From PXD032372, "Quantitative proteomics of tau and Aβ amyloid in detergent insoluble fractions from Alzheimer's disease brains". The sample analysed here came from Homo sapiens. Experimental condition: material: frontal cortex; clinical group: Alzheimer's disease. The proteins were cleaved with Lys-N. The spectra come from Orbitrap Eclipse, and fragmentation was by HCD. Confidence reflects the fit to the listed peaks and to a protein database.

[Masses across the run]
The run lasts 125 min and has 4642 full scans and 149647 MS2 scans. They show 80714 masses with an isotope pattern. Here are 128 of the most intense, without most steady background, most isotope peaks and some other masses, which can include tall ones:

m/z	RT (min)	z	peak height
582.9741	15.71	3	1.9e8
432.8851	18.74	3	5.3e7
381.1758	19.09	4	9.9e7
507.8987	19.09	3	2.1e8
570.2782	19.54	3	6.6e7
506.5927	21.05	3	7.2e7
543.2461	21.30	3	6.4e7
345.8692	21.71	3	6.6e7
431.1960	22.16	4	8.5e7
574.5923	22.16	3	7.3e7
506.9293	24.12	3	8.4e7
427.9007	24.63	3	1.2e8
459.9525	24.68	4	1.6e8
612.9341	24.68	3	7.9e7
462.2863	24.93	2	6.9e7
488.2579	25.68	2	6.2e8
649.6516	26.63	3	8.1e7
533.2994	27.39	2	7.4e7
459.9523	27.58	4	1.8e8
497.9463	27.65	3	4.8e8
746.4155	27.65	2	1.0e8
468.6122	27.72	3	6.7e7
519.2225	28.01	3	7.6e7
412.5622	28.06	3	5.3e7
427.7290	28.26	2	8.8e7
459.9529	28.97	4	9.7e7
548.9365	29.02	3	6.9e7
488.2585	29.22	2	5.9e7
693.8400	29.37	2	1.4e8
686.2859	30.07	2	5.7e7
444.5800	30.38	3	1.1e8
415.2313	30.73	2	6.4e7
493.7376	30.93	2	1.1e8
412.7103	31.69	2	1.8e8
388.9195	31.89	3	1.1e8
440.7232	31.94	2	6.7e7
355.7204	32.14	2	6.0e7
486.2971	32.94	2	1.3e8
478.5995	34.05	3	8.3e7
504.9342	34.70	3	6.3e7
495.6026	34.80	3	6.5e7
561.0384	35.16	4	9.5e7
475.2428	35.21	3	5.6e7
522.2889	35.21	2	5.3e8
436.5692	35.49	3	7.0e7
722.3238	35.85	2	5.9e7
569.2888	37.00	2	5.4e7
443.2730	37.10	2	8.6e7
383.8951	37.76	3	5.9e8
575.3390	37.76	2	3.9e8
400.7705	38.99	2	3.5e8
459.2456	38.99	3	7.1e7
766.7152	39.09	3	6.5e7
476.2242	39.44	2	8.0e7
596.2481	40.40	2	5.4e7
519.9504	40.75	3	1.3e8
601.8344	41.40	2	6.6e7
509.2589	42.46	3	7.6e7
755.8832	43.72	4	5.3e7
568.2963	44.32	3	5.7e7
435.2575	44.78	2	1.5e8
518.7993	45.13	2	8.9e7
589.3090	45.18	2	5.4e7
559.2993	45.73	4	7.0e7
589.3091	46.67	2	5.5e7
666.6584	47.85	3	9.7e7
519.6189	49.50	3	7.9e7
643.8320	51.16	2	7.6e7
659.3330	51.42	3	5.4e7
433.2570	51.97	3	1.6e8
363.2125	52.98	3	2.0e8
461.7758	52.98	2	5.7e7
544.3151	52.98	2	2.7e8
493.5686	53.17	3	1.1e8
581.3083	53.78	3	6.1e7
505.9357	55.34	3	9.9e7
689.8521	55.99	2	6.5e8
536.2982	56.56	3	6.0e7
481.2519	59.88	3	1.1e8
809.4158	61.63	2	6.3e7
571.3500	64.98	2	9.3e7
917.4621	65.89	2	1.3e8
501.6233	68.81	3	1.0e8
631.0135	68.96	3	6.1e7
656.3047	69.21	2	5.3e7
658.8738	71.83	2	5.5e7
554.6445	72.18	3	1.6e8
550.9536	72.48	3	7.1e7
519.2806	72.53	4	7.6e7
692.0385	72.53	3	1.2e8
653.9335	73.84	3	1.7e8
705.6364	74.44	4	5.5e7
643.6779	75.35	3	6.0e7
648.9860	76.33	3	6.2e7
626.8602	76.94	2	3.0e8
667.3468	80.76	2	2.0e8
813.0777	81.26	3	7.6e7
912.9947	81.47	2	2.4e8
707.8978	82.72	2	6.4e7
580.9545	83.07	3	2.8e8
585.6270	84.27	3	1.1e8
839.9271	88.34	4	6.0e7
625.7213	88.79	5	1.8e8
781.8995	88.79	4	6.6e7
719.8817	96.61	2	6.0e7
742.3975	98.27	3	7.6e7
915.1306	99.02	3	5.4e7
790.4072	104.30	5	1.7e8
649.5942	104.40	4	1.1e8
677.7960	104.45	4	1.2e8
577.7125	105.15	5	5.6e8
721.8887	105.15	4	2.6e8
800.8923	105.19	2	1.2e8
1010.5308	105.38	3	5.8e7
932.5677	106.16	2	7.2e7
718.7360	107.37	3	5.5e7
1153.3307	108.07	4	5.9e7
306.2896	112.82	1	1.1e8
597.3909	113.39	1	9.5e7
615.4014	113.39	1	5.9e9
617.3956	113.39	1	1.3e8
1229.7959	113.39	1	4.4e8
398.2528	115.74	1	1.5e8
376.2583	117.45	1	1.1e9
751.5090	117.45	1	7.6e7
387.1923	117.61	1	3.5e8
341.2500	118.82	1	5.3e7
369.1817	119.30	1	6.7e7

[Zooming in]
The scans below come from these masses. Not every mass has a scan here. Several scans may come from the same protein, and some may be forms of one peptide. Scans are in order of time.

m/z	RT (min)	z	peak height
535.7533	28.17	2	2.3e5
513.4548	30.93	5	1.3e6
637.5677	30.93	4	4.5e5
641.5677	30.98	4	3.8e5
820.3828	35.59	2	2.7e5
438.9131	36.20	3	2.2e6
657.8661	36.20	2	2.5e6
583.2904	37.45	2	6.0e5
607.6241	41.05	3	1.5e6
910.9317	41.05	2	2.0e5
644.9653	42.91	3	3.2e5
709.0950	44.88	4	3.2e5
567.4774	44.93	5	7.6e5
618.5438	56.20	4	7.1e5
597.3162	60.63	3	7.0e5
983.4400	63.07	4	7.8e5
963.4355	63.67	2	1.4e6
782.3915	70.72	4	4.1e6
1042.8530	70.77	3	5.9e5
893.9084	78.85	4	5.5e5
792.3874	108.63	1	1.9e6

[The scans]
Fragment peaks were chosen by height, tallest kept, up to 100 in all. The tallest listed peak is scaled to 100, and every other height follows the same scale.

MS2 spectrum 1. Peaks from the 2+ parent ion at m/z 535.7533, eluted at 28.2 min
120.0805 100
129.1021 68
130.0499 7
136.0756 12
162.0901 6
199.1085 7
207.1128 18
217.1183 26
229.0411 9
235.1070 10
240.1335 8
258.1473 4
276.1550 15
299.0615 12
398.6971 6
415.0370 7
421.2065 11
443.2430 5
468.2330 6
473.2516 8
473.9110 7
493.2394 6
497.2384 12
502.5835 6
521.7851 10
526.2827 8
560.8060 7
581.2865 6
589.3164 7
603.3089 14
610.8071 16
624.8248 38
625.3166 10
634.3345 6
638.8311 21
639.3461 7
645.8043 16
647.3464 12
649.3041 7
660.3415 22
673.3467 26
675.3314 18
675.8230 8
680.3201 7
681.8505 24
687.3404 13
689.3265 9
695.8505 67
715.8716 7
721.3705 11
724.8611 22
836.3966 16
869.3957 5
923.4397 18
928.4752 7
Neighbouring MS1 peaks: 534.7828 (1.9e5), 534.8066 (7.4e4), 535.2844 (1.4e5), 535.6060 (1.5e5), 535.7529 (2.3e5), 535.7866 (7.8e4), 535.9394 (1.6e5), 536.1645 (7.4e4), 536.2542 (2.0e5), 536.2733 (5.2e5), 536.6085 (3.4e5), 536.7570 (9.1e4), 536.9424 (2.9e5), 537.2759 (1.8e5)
Proposed peptides:
* FSDSTSAVKE: 95%
Interpreted peaks: 120.0805 -> imm F; 130.0499 -> y1-H2O; 207.1128 -> a2; 235.1070 -> b2; 258.1473 -> y2-H2O; 276.1550 -> y2; 634.3345 -> y6; 721.3705 -> y7; 836.3966 -> y8; 923.4397 -> b9

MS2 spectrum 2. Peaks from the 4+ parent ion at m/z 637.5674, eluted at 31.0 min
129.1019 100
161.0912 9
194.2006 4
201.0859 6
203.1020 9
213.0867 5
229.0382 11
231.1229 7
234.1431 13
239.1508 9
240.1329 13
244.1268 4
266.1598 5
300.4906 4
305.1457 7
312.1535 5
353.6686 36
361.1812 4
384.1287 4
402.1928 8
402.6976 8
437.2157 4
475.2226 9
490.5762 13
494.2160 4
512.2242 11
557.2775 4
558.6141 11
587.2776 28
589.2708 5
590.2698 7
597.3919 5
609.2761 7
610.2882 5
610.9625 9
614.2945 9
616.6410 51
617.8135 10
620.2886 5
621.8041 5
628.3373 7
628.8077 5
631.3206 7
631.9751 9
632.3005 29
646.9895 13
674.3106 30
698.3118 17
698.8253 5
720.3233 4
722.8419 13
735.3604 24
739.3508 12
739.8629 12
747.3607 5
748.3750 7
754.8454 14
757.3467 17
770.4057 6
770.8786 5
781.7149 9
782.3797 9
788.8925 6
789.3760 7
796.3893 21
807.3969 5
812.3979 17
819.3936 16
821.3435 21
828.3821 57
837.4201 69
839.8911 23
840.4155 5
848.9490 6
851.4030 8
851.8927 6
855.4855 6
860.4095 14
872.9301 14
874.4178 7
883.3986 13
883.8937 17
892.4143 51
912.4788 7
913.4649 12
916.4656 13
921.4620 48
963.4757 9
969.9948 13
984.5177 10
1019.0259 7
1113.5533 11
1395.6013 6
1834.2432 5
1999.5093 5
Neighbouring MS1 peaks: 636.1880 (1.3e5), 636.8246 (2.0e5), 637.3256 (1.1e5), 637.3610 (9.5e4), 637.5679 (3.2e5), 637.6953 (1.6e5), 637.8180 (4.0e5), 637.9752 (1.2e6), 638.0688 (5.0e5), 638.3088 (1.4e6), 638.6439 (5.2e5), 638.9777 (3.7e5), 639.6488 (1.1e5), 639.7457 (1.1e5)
Proposed peptides:
* KHMDPPPAPVQDRSPSPRHPDVS: 99%
Interpreted peaks: 266.1598 -> b2; 305.1457 -> b5^2; 312.1535 -> int PDV; 353.6686 -> b6^2; 384.1287 -> int HMD; 402.1928 -> b7^2; 490.5762 -> b13^3; 494.2160 -> b4-H2O; 512.2242 -> b4; 558.6141 -> y15^3; 609.2761 -> b5; 617.8135 -> y11^2; 646.9895 -> y18^3; 735.3604 -> b13^2; 739.3508 -> y13^2; 781.7149 -> b21^3; 788.8925 -> y14^2; 807.3969 -> y7; 837.4201 -> y15^2; 872.9301 -> y16^2; 874.4178 -> b8; 921.4620 -> y17^2; 969.9948 -> y18^2

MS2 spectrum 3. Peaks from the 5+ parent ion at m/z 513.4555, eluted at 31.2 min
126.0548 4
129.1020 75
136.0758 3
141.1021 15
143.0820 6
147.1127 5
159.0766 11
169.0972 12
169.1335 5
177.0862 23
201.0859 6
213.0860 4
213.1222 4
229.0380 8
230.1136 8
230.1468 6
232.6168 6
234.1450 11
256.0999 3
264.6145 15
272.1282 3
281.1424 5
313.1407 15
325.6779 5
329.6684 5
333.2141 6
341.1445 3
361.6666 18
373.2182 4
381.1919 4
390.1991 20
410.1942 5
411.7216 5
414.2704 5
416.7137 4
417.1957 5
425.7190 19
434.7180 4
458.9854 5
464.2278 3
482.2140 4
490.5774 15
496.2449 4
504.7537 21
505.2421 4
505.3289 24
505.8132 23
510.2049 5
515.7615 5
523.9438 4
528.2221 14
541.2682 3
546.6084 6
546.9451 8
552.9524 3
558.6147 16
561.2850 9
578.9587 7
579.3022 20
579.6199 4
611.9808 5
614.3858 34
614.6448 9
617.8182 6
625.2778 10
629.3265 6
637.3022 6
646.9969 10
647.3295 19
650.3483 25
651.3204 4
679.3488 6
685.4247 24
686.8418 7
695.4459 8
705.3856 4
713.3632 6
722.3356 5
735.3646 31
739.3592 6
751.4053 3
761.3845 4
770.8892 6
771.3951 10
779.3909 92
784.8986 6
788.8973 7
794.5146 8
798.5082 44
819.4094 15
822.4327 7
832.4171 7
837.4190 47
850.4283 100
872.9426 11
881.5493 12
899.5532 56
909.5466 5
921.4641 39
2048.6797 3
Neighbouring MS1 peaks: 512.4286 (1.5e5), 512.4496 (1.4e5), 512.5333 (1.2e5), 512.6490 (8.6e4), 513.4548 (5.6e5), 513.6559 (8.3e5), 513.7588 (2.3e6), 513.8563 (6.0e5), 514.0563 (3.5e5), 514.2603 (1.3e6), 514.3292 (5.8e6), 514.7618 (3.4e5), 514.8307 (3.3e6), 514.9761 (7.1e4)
Compared with scan 2, the neutral mass is about 16.00 Da heavier. Recurring here: scan 2's y11^2, y13^2, y14^2, y15^2, y15^3, y16^2, y17^2 and y18^3. Shifted by that mass, divided by the ion's charge: scan 2's b4 to 528.2221, b5 to 625.2778, b5^2 to 313.1407, b6^2 to 361.6666, b7^2 to 410.1942.
Proposed peptides:
* KHM(ox)DPPPAPVQDRSPSPRHPDVS: 85%
Interpreted peaks: 256.0999 -> b4-NH3^2; 264.6145 -> b4^2; 313.1407 -> b5^2; 361.6666 -> b6^2; 410.1942 -> b7^2; 417.1957 -> y4; 464.2278 -> b4-CH4SO; 496.2449 -> y9^2; 528.2221 -> b4; 558.6147 -> y15^3; 614.6448 -> y17^3; 617.8182 -> y11^2; 625.2778 -> b5; 646.9969 -> y18^3; 647.3295 -> y18^3 13C; 679.3488 -> y19^3; 722.3356 -> b6; 739.3592 -> y13^2; 788.8973 -> y14^2; 837.4190 -> y15^2; 872.9426 -> y16^2; 921.4641 -> y17^2

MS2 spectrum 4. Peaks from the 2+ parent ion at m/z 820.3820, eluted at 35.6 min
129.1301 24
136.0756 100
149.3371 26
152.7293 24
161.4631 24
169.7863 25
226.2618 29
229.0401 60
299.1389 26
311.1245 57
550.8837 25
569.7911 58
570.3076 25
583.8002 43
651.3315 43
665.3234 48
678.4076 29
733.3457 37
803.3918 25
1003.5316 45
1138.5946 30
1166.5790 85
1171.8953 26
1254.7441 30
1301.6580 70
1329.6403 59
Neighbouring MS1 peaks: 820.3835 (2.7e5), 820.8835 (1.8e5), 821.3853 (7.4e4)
Proposed peptides:
* KTTRTSDVGGYYYE: 60%
Interpreted peaks: 136.0756 -> imm Y; 311.1245 -> y2; 583.8002 -> b11^2; 665.3234 -> b12^2; 1003.5316 -> b10; 1166.5790 -> b11; 1301.6580 -> a12; 1329.6403 -> b12

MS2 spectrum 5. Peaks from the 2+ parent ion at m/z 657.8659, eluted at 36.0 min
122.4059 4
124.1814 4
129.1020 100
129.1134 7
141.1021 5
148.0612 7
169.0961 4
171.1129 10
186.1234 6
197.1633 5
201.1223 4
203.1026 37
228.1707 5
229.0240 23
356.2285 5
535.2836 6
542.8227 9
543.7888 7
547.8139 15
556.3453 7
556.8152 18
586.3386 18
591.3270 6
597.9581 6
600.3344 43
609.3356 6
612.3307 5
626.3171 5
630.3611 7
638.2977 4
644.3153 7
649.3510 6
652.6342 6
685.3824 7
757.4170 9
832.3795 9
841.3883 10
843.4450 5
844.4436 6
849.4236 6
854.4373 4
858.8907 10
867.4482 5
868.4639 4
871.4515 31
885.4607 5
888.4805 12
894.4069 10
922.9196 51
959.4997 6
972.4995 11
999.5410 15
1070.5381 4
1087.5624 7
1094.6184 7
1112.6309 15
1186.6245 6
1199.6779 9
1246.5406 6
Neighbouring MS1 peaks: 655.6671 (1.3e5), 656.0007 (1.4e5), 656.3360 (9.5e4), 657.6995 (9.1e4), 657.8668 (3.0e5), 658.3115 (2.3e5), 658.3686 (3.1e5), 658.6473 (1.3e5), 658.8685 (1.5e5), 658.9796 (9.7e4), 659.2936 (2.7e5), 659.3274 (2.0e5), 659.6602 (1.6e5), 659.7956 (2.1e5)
Proposed peptides:
* KVQSLEGEKLSP: 99%
Interpreted peaks: 203.1026 -> y2; 228.1707 -> b2; 356.2285 -> b3; 535.2836 -> y10-H2O^2; 547.8139 -> b10-H2O^2; 556.3453 -> b5; 556.8152 -> b10^2; 591.3270 -> b11-H2O^2; 600.3344 -> b11^2; 612.3307 -> y6-H2O; 649.3510 -> p-NH3^2; 685.3824 -> b6; 871.4515 -> b8; 959.4997 -> y9; 999.5410 -> b9; 1070.5381 -> y10-NH3; 1087.5624 -> y10; 1094.6184 -> b10-H2O; 1112.6309 -> b10; 1186.6245 -> y11

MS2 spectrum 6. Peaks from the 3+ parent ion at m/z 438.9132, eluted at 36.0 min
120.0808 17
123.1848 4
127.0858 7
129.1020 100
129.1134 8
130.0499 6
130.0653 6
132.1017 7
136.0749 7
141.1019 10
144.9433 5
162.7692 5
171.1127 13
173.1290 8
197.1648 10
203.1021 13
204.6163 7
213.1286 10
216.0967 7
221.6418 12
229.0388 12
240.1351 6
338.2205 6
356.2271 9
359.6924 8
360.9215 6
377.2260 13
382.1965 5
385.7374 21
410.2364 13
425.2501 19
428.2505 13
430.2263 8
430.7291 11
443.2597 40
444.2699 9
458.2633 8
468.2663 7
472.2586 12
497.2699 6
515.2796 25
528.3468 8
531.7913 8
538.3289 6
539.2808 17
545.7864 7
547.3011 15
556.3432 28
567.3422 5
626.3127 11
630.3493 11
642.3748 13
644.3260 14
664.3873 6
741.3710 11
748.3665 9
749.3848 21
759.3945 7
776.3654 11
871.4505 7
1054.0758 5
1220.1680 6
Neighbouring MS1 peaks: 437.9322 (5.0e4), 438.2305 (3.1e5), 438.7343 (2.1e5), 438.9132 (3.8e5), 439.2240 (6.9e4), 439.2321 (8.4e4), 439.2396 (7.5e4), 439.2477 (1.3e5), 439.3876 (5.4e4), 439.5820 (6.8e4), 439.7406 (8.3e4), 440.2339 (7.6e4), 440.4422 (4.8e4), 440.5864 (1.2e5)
The same neutral mass as scan 5, in a different charge state and at about the same time. Recurring here: that scan's b3, b5, b8 and y2.
Proposed peptides:
* KVQSLEGEKLSP: 99%
Interpreted peaks: 203.1021 -> y2; 213.1286 -> b4-H2O^2; 338.2205 -> b3-H2O; 356.2271 -> b3; 425.2501 -> b4-H2O; 428.2505 -> int VQSL; 443.2597 -> b4; 458.2633 -> int EKLS; 528.3468 -> a5; 538.3289 -> b5-H2O; 556.3432 -> b5; 630.3493 -> y6; 741.3710 -> y7-H2O; 871.4505 -> b8

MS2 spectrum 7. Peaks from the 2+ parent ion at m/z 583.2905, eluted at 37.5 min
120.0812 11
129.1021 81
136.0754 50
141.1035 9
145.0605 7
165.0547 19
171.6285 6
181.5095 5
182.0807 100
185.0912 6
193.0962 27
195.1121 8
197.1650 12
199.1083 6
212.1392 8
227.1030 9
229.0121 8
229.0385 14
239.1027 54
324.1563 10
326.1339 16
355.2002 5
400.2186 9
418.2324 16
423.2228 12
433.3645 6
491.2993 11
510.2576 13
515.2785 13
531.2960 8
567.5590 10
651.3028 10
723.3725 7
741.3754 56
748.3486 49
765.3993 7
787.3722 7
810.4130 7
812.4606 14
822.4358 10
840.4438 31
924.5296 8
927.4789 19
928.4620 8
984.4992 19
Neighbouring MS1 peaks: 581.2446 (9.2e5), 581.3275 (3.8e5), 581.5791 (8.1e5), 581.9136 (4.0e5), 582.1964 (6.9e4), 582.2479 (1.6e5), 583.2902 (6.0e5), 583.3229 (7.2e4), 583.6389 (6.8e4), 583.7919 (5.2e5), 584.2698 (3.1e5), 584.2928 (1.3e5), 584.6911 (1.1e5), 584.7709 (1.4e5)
Proposed peptides:
* KTTSPPEVSGY: 99%
Interpreted peaks: 136.0754 -> imm Y; 145.0605 -> int SG; 182.0807 -> y1; 185.0912 -> int SP; 195.1121 -> int PP; 199.1083 -> int PE-CO; 212.1392 -> b2-H2O; 227.1030 -> int PE; 239.1027 -> y2; 324.1563 -> int PPE; 326.1339 -> y3; 400.2186 -> b4-H2O; 418.2324 -> b4; 423.2228 -> int PPEV; 510.2576 -> int PPEVS; 515.2785 -> b5; 651.3028 -> y6; 723.3725 -> b7-H2O; 741.3754 -> b7; 748.3486 -> y7; 822.4358 -> b8-H2O; 840.4438 -> b8; 927.4789 -> b9; 984.4992 -> b10

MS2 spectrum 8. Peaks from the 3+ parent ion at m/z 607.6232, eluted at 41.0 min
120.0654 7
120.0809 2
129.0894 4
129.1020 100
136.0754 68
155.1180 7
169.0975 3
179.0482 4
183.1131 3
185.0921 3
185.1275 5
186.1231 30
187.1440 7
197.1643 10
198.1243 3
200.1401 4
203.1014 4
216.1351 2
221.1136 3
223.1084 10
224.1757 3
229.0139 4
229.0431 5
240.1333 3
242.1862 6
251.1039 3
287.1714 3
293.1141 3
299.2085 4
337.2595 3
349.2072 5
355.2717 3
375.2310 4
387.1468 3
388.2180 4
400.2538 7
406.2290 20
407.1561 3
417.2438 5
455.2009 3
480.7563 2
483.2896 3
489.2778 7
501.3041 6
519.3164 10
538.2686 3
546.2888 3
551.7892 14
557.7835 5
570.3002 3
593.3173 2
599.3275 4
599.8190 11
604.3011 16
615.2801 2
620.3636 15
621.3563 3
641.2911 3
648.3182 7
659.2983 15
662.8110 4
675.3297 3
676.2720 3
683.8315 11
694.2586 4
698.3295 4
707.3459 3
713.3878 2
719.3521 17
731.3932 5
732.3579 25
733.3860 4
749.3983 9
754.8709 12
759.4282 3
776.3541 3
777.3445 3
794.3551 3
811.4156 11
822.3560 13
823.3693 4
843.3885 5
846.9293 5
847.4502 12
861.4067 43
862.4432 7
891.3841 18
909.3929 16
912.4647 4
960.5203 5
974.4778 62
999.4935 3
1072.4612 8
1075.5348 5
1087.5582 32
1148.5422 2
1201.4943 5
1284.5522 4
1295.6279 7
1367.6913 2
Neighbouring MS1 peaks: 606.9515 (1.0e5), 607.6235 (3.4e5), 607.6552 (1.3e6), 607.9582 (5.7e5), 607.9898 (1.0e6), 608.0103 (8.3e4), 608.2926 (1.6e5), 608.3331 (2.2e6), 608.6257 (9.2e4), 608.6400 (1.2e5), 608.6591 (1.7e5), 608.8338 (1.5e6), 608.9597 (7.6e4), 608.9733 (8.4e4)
Proposed peptides:
* KSPSDSGYSYETIGKTT: 99%
Interpreted peaks: 120.0654 -> y1; 136.0754 -> imm Y; 198.1243 -> b2-H2O; 203.1014 -> y2-H2O; 216.1351 -> b2; 221.1136 -> y2; 287.1714 -> int GKT; 299.2085 -> int IGK; 349.2072 -> y3; 388.2180 -> y4-H2O; 400.2538 -> int TIGK; 406.2290 -> y4; 455.2009 -> b9^2; 501.3041 -> y5-H2O; 519.3164 -> y5; 620.3636 -> y6; 641.2911 -> b7-H2O; 659.2983 -> b7; 731.3932 -> y7-H2O; 749.3983 -> y7; 794.3551 -> y15-H2O^2; 822.3560 -> b8; 891.3841 -> b9-H2O; 909.3929 -> b9; 912.4647 -> y8; 999.4935 -> y9; 1072.4612 -> b10; 1201.4943 -> b11; 1284.5522 -> b12-H2O
Probably co-isolated: KLLEGEEERL [z=2] - 242.1862 -> b2; 355.2717 -> b3; 417.2438 -> y3; 546.2888 -> y4; 675.3297 -> y5; 974.4778 -> y8; 1087.5582 -> y9

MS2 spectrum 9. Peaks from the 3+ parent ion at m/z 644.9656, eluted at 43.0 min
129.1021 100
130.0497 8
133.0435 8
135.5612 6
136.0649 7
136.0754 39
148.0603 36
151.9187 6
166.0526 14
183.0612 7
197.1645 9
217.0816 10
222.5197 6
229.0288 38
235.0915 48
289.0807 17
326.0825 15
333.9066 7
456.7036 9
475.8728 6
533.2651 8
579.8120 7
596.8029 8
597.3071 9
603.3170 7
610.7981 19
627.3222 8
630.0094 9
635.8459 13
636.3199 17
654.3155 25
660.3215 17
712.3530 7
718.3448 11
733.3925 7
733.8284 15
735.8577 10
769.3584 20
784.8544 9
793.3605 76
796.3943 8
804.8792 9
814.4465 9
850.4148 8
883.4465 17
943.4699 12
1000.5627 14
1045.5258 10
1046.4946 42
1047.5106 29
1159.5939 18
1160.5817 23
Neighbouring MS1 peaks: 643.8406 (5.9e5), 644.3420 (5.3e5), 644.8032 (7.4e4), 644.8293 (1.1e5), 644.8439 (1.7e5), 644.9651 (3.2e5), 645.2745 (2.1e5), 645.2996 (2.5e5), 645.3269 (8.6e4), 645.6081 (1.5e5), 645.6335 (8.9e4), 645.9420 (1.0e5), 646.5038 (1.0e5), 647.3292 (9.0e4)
Proposed peptides:
* KTTRTPEEGGYSYDISE: 99%
Interpreted peaks: 130.0497 -> y1-H2O; 136.0754 -> imm Y; 148.0603 -> y1; 217.0816 -> y2-H2O; 235.0915 -> y2; 610.7981 -> b11^2; 654.3155 -> b12^2; 735.8577 -> b13^2; 784.8544 -> b14-NH3^2; 793.3605 -> b14^2; 814.4465 -> b7; 943.4699 -> b8

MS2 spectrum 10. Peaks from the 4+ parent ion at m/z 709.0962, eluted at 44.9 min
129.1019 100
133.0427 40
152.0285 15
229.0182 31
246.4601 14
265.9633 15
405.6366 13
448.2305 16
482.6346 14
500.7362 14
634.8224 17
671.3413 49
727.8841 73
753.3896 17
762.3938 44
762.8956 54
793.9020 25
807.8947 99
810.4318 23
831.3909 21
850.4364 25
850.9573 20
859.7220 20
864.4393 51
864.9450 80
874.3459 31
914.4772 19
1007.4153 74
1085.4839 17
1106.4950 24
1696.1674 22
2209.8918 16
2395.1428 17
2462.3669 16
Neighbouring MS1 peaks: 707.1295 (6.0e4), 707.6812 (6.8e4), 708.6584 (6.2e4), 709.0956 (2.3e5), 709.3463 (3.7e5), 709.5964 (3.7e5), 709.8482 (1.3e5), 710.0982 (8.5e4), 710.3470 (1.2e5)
Proposed peptides:
* KKSPSEARQDVDLC(cam)LVSSC(cam)EYKHP: 90%
Interpreted peaks: 129.1019 -> b2^2; 133.0427 -> imm C(cam); 671.3413 -> b12^2; 727.8841 -> b13^2; 807.8947 -> b14^2; 859.7220 -> y22^3; 864.4393 -> b15^2; 864.9450 -> b15^2 13C; 1007.4153 -> y8; 1106.4950 -> y9

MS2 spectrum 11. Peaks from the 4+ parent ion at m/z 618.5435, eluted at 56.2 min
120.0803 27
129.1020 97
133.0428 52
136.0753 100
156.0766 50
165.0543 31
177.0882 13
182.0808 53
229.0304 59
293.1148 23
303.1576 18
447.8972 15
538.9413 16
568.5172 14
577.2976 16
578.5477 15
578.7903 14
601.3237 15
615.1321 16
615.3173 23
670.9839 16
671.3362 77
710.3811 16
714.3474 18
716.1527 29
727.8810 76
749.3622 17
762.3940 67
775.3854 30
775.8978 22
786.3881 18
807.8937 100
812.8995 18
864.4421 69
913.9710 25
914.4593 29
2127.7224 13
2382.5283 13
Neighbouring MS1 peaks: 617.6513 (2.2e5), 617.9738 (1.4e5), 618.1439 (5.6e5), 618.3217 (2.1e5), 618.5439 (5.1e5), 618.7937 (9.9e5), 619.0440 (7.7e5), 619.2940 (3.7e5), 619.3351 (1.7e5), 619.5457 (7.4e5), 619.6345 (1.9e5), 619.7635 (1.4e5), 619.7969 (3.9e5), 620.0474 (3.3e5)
Compared with scan 10, the neutral mass is about 362.21 Da lighter. The peaks in common include scan 10's b2^2, b12^2, b13^2, b14^2 and b15^2.
Proposed peptides:
* KKSPSEARQDVDLC(cam)LVSSC(cam)EY: 90%
Interpreted peaks: 129.1020 -> b2^2; 133.0428 -> imm C(cam); 136.0753 -> imm Y; 182.0808 -> y1; 293.1148 -> y2-H2O; 447.8972 -> b12^3; 538.9413 -> b14^3; 671.3362 -> b12^2; 710.3811 -> b7-H2O; 727.8810 -> b13^2; 807.8937 -> b14^2; 864.4421 -> b15^2; 913.9710 -> b16^2

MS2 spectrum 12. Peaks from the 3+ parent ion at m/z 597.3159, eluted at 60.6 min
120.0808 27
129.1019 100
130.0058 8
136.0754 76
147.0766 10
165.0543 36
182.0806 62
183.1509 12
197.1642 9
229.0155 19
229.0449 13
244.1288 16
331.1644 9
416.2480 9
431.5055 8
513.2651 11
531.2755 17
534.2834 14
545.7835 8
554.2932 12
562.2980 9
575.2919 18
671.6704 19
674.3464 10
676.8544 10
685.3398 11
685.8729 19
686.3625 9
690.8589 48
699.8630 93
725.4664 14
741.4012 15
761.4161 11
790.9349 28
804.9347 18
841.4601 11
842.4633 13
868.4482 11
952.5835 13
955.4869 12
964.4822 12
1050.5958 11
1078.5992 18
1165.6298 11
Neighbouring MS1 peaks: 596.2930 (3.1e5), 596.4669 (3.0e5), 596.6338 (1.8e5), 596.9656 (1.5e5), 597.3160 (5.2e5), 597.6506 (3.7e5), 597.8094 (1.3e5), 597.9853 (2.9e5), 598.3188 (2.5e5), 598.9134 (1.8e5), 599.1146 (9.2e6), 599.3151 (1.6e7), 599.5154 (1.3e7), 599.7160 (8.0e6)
Proposed peptides:
* KSDISPLTPRESSPLY: 90%
Interpreted peaks: 136.0754 -> imm Y; 182.0806 -> y1; 331.1644 -> b3; 513.2651 -> b5-H2O; 531.2755 -> b5; 690.8589 -> b13-H2O^2; 699.8630 -> b13^2; 741.4012 -> b7; 804.9347 -> b15^2; 842.4633 -> b8; 1078.5992 -> b10-NH3

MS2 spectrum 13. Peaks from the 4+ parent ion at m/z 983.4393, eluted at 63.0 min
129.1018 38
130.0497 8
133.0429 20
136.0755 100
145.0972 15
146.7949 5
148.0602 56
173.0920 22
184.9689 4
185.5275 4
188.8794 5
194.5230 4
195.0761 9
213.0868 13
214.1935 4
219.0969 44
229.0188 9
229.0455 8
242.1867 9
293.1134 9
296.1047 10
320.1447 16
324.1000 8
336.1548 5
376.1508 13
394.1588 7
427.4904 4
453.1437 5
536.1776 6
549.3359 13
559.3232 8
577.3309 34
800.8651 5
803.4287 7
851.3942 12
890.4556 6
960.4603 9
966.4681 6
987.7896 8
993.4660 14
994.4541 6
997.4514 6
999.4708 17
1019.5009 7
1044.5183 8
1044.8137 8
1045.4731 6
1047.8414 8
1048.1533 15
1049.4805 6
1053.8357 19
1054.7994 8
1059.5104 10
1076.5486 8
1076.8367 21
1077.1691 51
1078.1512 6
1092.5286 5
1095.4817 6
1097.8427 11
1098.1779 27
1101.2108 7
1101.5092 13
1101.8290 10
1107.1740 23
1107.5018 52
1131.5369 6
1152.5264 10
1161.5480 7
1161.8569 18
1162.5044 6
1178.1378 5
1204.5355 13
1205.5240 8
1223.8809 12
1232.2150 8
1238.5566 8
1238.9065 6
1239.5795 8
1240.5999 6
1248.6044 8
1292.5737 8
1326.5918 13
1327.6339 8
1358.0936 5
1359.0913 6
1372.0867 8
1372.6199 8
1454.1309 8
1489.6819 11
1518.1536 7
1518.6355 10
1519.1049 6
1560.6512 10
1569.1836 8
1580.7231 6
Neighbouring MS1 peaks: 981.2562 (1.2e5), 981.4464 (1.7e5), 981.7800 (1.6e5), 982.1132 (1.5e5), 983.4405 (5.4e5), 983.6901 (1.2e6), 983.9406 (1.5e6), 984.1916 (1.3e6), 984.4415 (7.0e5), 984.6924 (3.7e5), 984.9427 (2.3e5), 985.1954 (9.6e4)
Proposed peptides:
* KITSFPESEGYSYETSTKTTRTPDTSTYC(cam)YETAE: 90%
Interpreted peaks: 130.0497 -> y1-H2O; 133.0429 -> imm C(cam); 136.0755 -> imm Y; 148.0602 -> y1; 214.1935 -> a2; 219.0969 -> y2; 242.1867 -> b2; 320.1447 -> y3; 336.1548 -> int TSF; 376.1508 -> int YET-H2O; 394.1588 -> int YET; 453.1437 -> int C(cam)YE; 549.3359 -> a5; 559.3232 -> b5-H2O; 577.3309 -> b5; 800.8651 -> b14-H2O^2; 803.4287 -> b7; 890.4556 -> b8; 999.4708 -> b27^3; 1019.5009 -> b9; 1107.1740 -> b29^3; 1107.5018 -> b29^3 13C; 1204.5355 -> b31^3; 1239.5795 -> b11; 1489.6819 -> b13

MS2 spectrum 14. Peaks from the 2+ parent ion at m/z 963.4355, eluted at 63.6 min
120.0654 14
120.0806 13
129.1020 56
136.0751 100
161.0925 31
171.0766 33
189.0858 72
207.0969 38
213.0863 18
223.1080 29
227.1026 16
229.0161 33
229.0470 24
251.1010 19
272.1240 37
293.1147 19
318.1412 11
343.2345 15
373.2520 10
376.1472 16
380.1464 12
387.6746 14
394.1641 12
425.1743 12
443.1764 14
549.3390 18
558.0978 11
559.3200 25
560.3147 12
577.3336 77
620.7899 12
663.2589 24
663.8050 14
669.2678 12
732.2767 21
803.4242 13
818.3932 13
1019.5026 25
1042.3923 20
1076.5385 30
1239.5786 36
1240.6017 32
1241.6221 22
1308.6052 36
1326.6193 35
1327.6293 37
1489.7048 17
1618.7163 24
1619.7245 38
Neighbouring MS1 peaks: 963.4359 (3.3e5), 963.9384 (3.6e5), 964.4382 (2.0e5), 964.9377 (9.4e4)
Compared with scan 13, this peptide measures about 2004.87 Da lighter. Recurring here: that scan's b5, b7, b9, b11 and b13.
Proposed peptides:
* KITSFPESEGYSYETST: 99%
Interpreted peaks: 120.0654 -> y1; 120.0806 -> imm F; 136.0751 -> imm Y; 189.0858 -> y2-H2O; 207.0969 -> y2; 223.1080 -> int YS-CO; 227.1026 -> int PE; 251.1010 -> int YS; 293.1147 -> int YE; 343.2345 -> b3; 380.1464 -> int SYE; 443.1764 -> int PESE; 549.3390 -> a5; 559.3200 -> b5-H2O; 560.3147 -> b5-NH3; 577.3336 -> b5; 663.2589 -> int PESEGY; 663.8050 -> b12^2; 669.2678 -> y6-H2O; 803.4242 -> b7; 1019.5026 -> b9; 1076.5385 -> b10; 1239.5786 -> b11; 1308.6052 -> b12-H2O; 1326.6193 -> b12; 1327.6293 -> b12 13C; 1489.7048 -> b13; 1618.7163 -> b14; 1619.7245 -> b14 13C

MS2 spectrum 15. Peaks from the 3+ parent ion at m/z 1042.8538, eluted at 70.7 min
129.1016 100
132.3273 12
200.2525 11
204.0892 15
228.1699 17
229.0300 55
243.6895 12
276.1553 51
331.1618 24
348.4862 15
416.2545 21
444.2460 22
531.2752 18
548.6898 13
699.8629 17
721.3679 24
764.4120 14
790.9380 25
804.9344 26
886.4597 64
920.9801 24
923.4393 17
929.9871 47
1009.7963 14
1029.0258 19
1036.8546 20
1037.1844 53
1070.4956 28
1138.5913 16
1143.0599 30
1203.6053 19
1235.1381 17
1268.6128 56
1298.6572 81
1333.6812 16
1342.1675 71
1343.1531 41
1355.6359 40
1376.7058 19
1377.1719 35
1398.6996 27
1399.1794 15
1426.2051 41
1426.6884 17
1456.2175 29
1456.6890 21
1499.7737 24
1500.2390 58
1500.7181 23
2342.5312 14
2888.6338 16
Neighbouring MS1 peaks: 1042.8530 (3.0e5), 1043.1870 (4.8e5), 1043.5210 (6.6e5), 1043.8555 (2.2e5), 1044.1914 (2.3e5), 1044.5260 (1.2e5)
Against scan 12, this peptide measures about 1336.61 Da heavier. The peaks in common include that scan's b3, b5, b13^2 and b15^2.
Proposed peptides:
* KSDISPLTPRESSPLYSPTFSDSTSAVKE: 90%
Interpreted peaks: 228.1699 -> int VK; 276.1553 -> y2; 331.1618 -> b3; 416.2545 -> a4; 444.2460 -> b4; 531.2752 -> b5; 699.8629 -> b13^2; 721.3679 -> y7; 804.9344 -> b15^2; 886.4597 -> b16^2; 920.9801 -> b17-H2O^2; 923.4393 -> y9; 929.9871 -> b17^2; 1029.0258 -> b19^2; 1036.8546 -> p-H2O^3; 1037.1844 -> p-NH3^3; 1070.4956 -> y10; 1143.0599 -> y21^2; 1203.6053 -> b22^2; 1268.6128 -> y12; 1298.6572 -> y24^2; 1342.1675 -> y25^2; 1355.6359 -> y13; 1398.6996 -> b13; 1426.2051 -> b27^2; 1456.2175 -> y27^2

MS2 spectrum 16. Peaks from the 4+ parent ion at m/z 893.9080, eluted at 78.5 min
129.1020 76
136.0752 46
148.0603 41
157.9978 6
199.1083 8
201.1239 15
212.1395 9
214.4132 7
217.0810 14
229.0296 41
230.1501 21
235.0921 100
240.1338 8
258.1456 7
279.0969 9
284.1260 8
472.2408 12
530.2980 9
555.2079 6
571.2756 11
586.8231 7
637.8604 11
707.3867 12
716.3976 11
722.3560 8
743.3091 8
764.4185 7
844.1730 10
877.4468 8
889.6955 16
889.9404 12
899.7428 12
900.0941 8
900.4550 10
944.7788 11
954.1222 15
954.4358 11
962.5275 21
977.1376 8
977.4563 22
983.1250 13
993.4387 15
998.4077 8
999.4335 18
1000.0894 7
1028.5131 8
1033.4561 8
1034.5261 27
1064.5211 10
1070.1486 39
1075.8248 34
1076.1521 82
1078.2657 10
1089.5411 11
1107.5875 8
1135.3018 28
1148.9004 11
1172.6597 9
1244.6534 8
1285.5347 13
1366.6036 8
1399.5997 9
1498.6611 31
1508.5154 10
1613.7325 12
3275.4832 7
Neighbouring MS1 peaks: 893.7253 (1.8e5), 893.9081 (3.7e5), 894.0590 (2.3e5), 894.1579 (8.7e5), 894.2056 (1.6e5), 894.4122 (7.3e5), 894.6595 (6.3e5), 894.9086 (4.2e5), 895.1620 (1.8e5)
Proposed peptides:
* KTPEDGDYSYEIIEKTTRTPEEGGYSYDISE: 90%
Interpreted peaks: 136.0752 -> imm Y; 148.0603 -> y1; 212.1395 -> b2-H2O; 217.0810 -> y2-H2O; 230.1501 -> b2; 235.0921 -> y2; 571.2756 -> b5; 743.3091 -> b7; 899.7428 -> b24^3; 954.1222 -> b25^3; 977.4563 -> b17-NH3^2; 983.1250 -> b26^3; 1075.8248 -> b28^3; 1076.1521 -> b28^3 13C; 1285.5347 -> b11

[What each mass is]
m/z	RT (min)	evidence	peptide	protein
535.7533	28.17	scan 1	FSDSTSAVKE	MAP1B
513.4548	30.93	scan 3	KHM(ox)DPPPAPVQDRSPSPRHPDVS	MAP1B
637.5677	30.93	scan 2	KHMDPPPAPVQDRSPSPRHPDVS	MAP1B
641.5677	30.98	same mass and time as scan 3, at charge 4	KHM(ox)DPPPAPVQDRSPSPRHPDVS	MAP1B
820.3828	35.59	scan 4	KTTRTSDVGGYYYE (uncertain)	MAP1B, if the peptide is right
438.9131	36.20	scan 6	KVQSLEGEKLSP	MAP1B
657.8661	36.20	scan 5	KVQSLEGEKLSP	MAP1B
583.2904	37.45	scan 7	KTTSPPEVSGY	MAP1B
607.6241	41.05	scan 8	KSPSDSGYSYETIGKTT	MAP1B
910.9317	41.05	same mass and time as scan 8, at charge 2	KSPSDSGYSYETIGKTT	MAP1B
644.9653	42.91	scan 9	KTTRTPEEGGYSYDISE	MAP1B
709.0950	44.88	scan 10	KKSPSEARQDVDLC(cam)LVSSC(cam)EYKHP	MAP1B
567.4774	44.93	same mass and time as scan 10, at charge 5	KKSPSEARQDVDLC(cam)LVSSC(cam)EYKHP	MAP1B
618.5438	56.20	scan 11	KKSPSEARQDVDLC(cam)LVSSC(cam)EY	MAP1B
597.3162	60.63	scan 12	KSDISPLTPRESSPLY	MAP1B
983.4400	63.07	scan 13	KITSFPESEGYSYETSTKTTRTPDTSTYC(cam)YETAE	MAP1B
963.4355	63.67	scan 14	KITSFPESEGYSYETST	MAP1B
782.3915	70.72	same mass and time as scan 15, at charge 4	KSDISPLTPRESSPLYSPTFSDSTSAVKE	MAP1B
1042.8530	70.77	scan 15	KSDISPLTPRESSPLYSPTFSDSTSAVKE	MAP1B
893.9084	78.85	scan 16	KTPEDGDYSYEIIEKTTRTPEEGGYSYDISE	MAP1B
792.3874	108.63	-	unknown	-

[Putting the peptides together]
- Scans 1, 2, 3, 5, 6, 7, 8, 9, 10, 11, 12, 13, 14, 15 and 16: 13 peptides of Microtubule-associated protein 1B (MAP1B, P46821). These scans cover residues 1769-1809, 1914-1972, 2013-2046, 2070-2093 and 2196-2218 of its 2468 residues. Scan 4 may belong here too.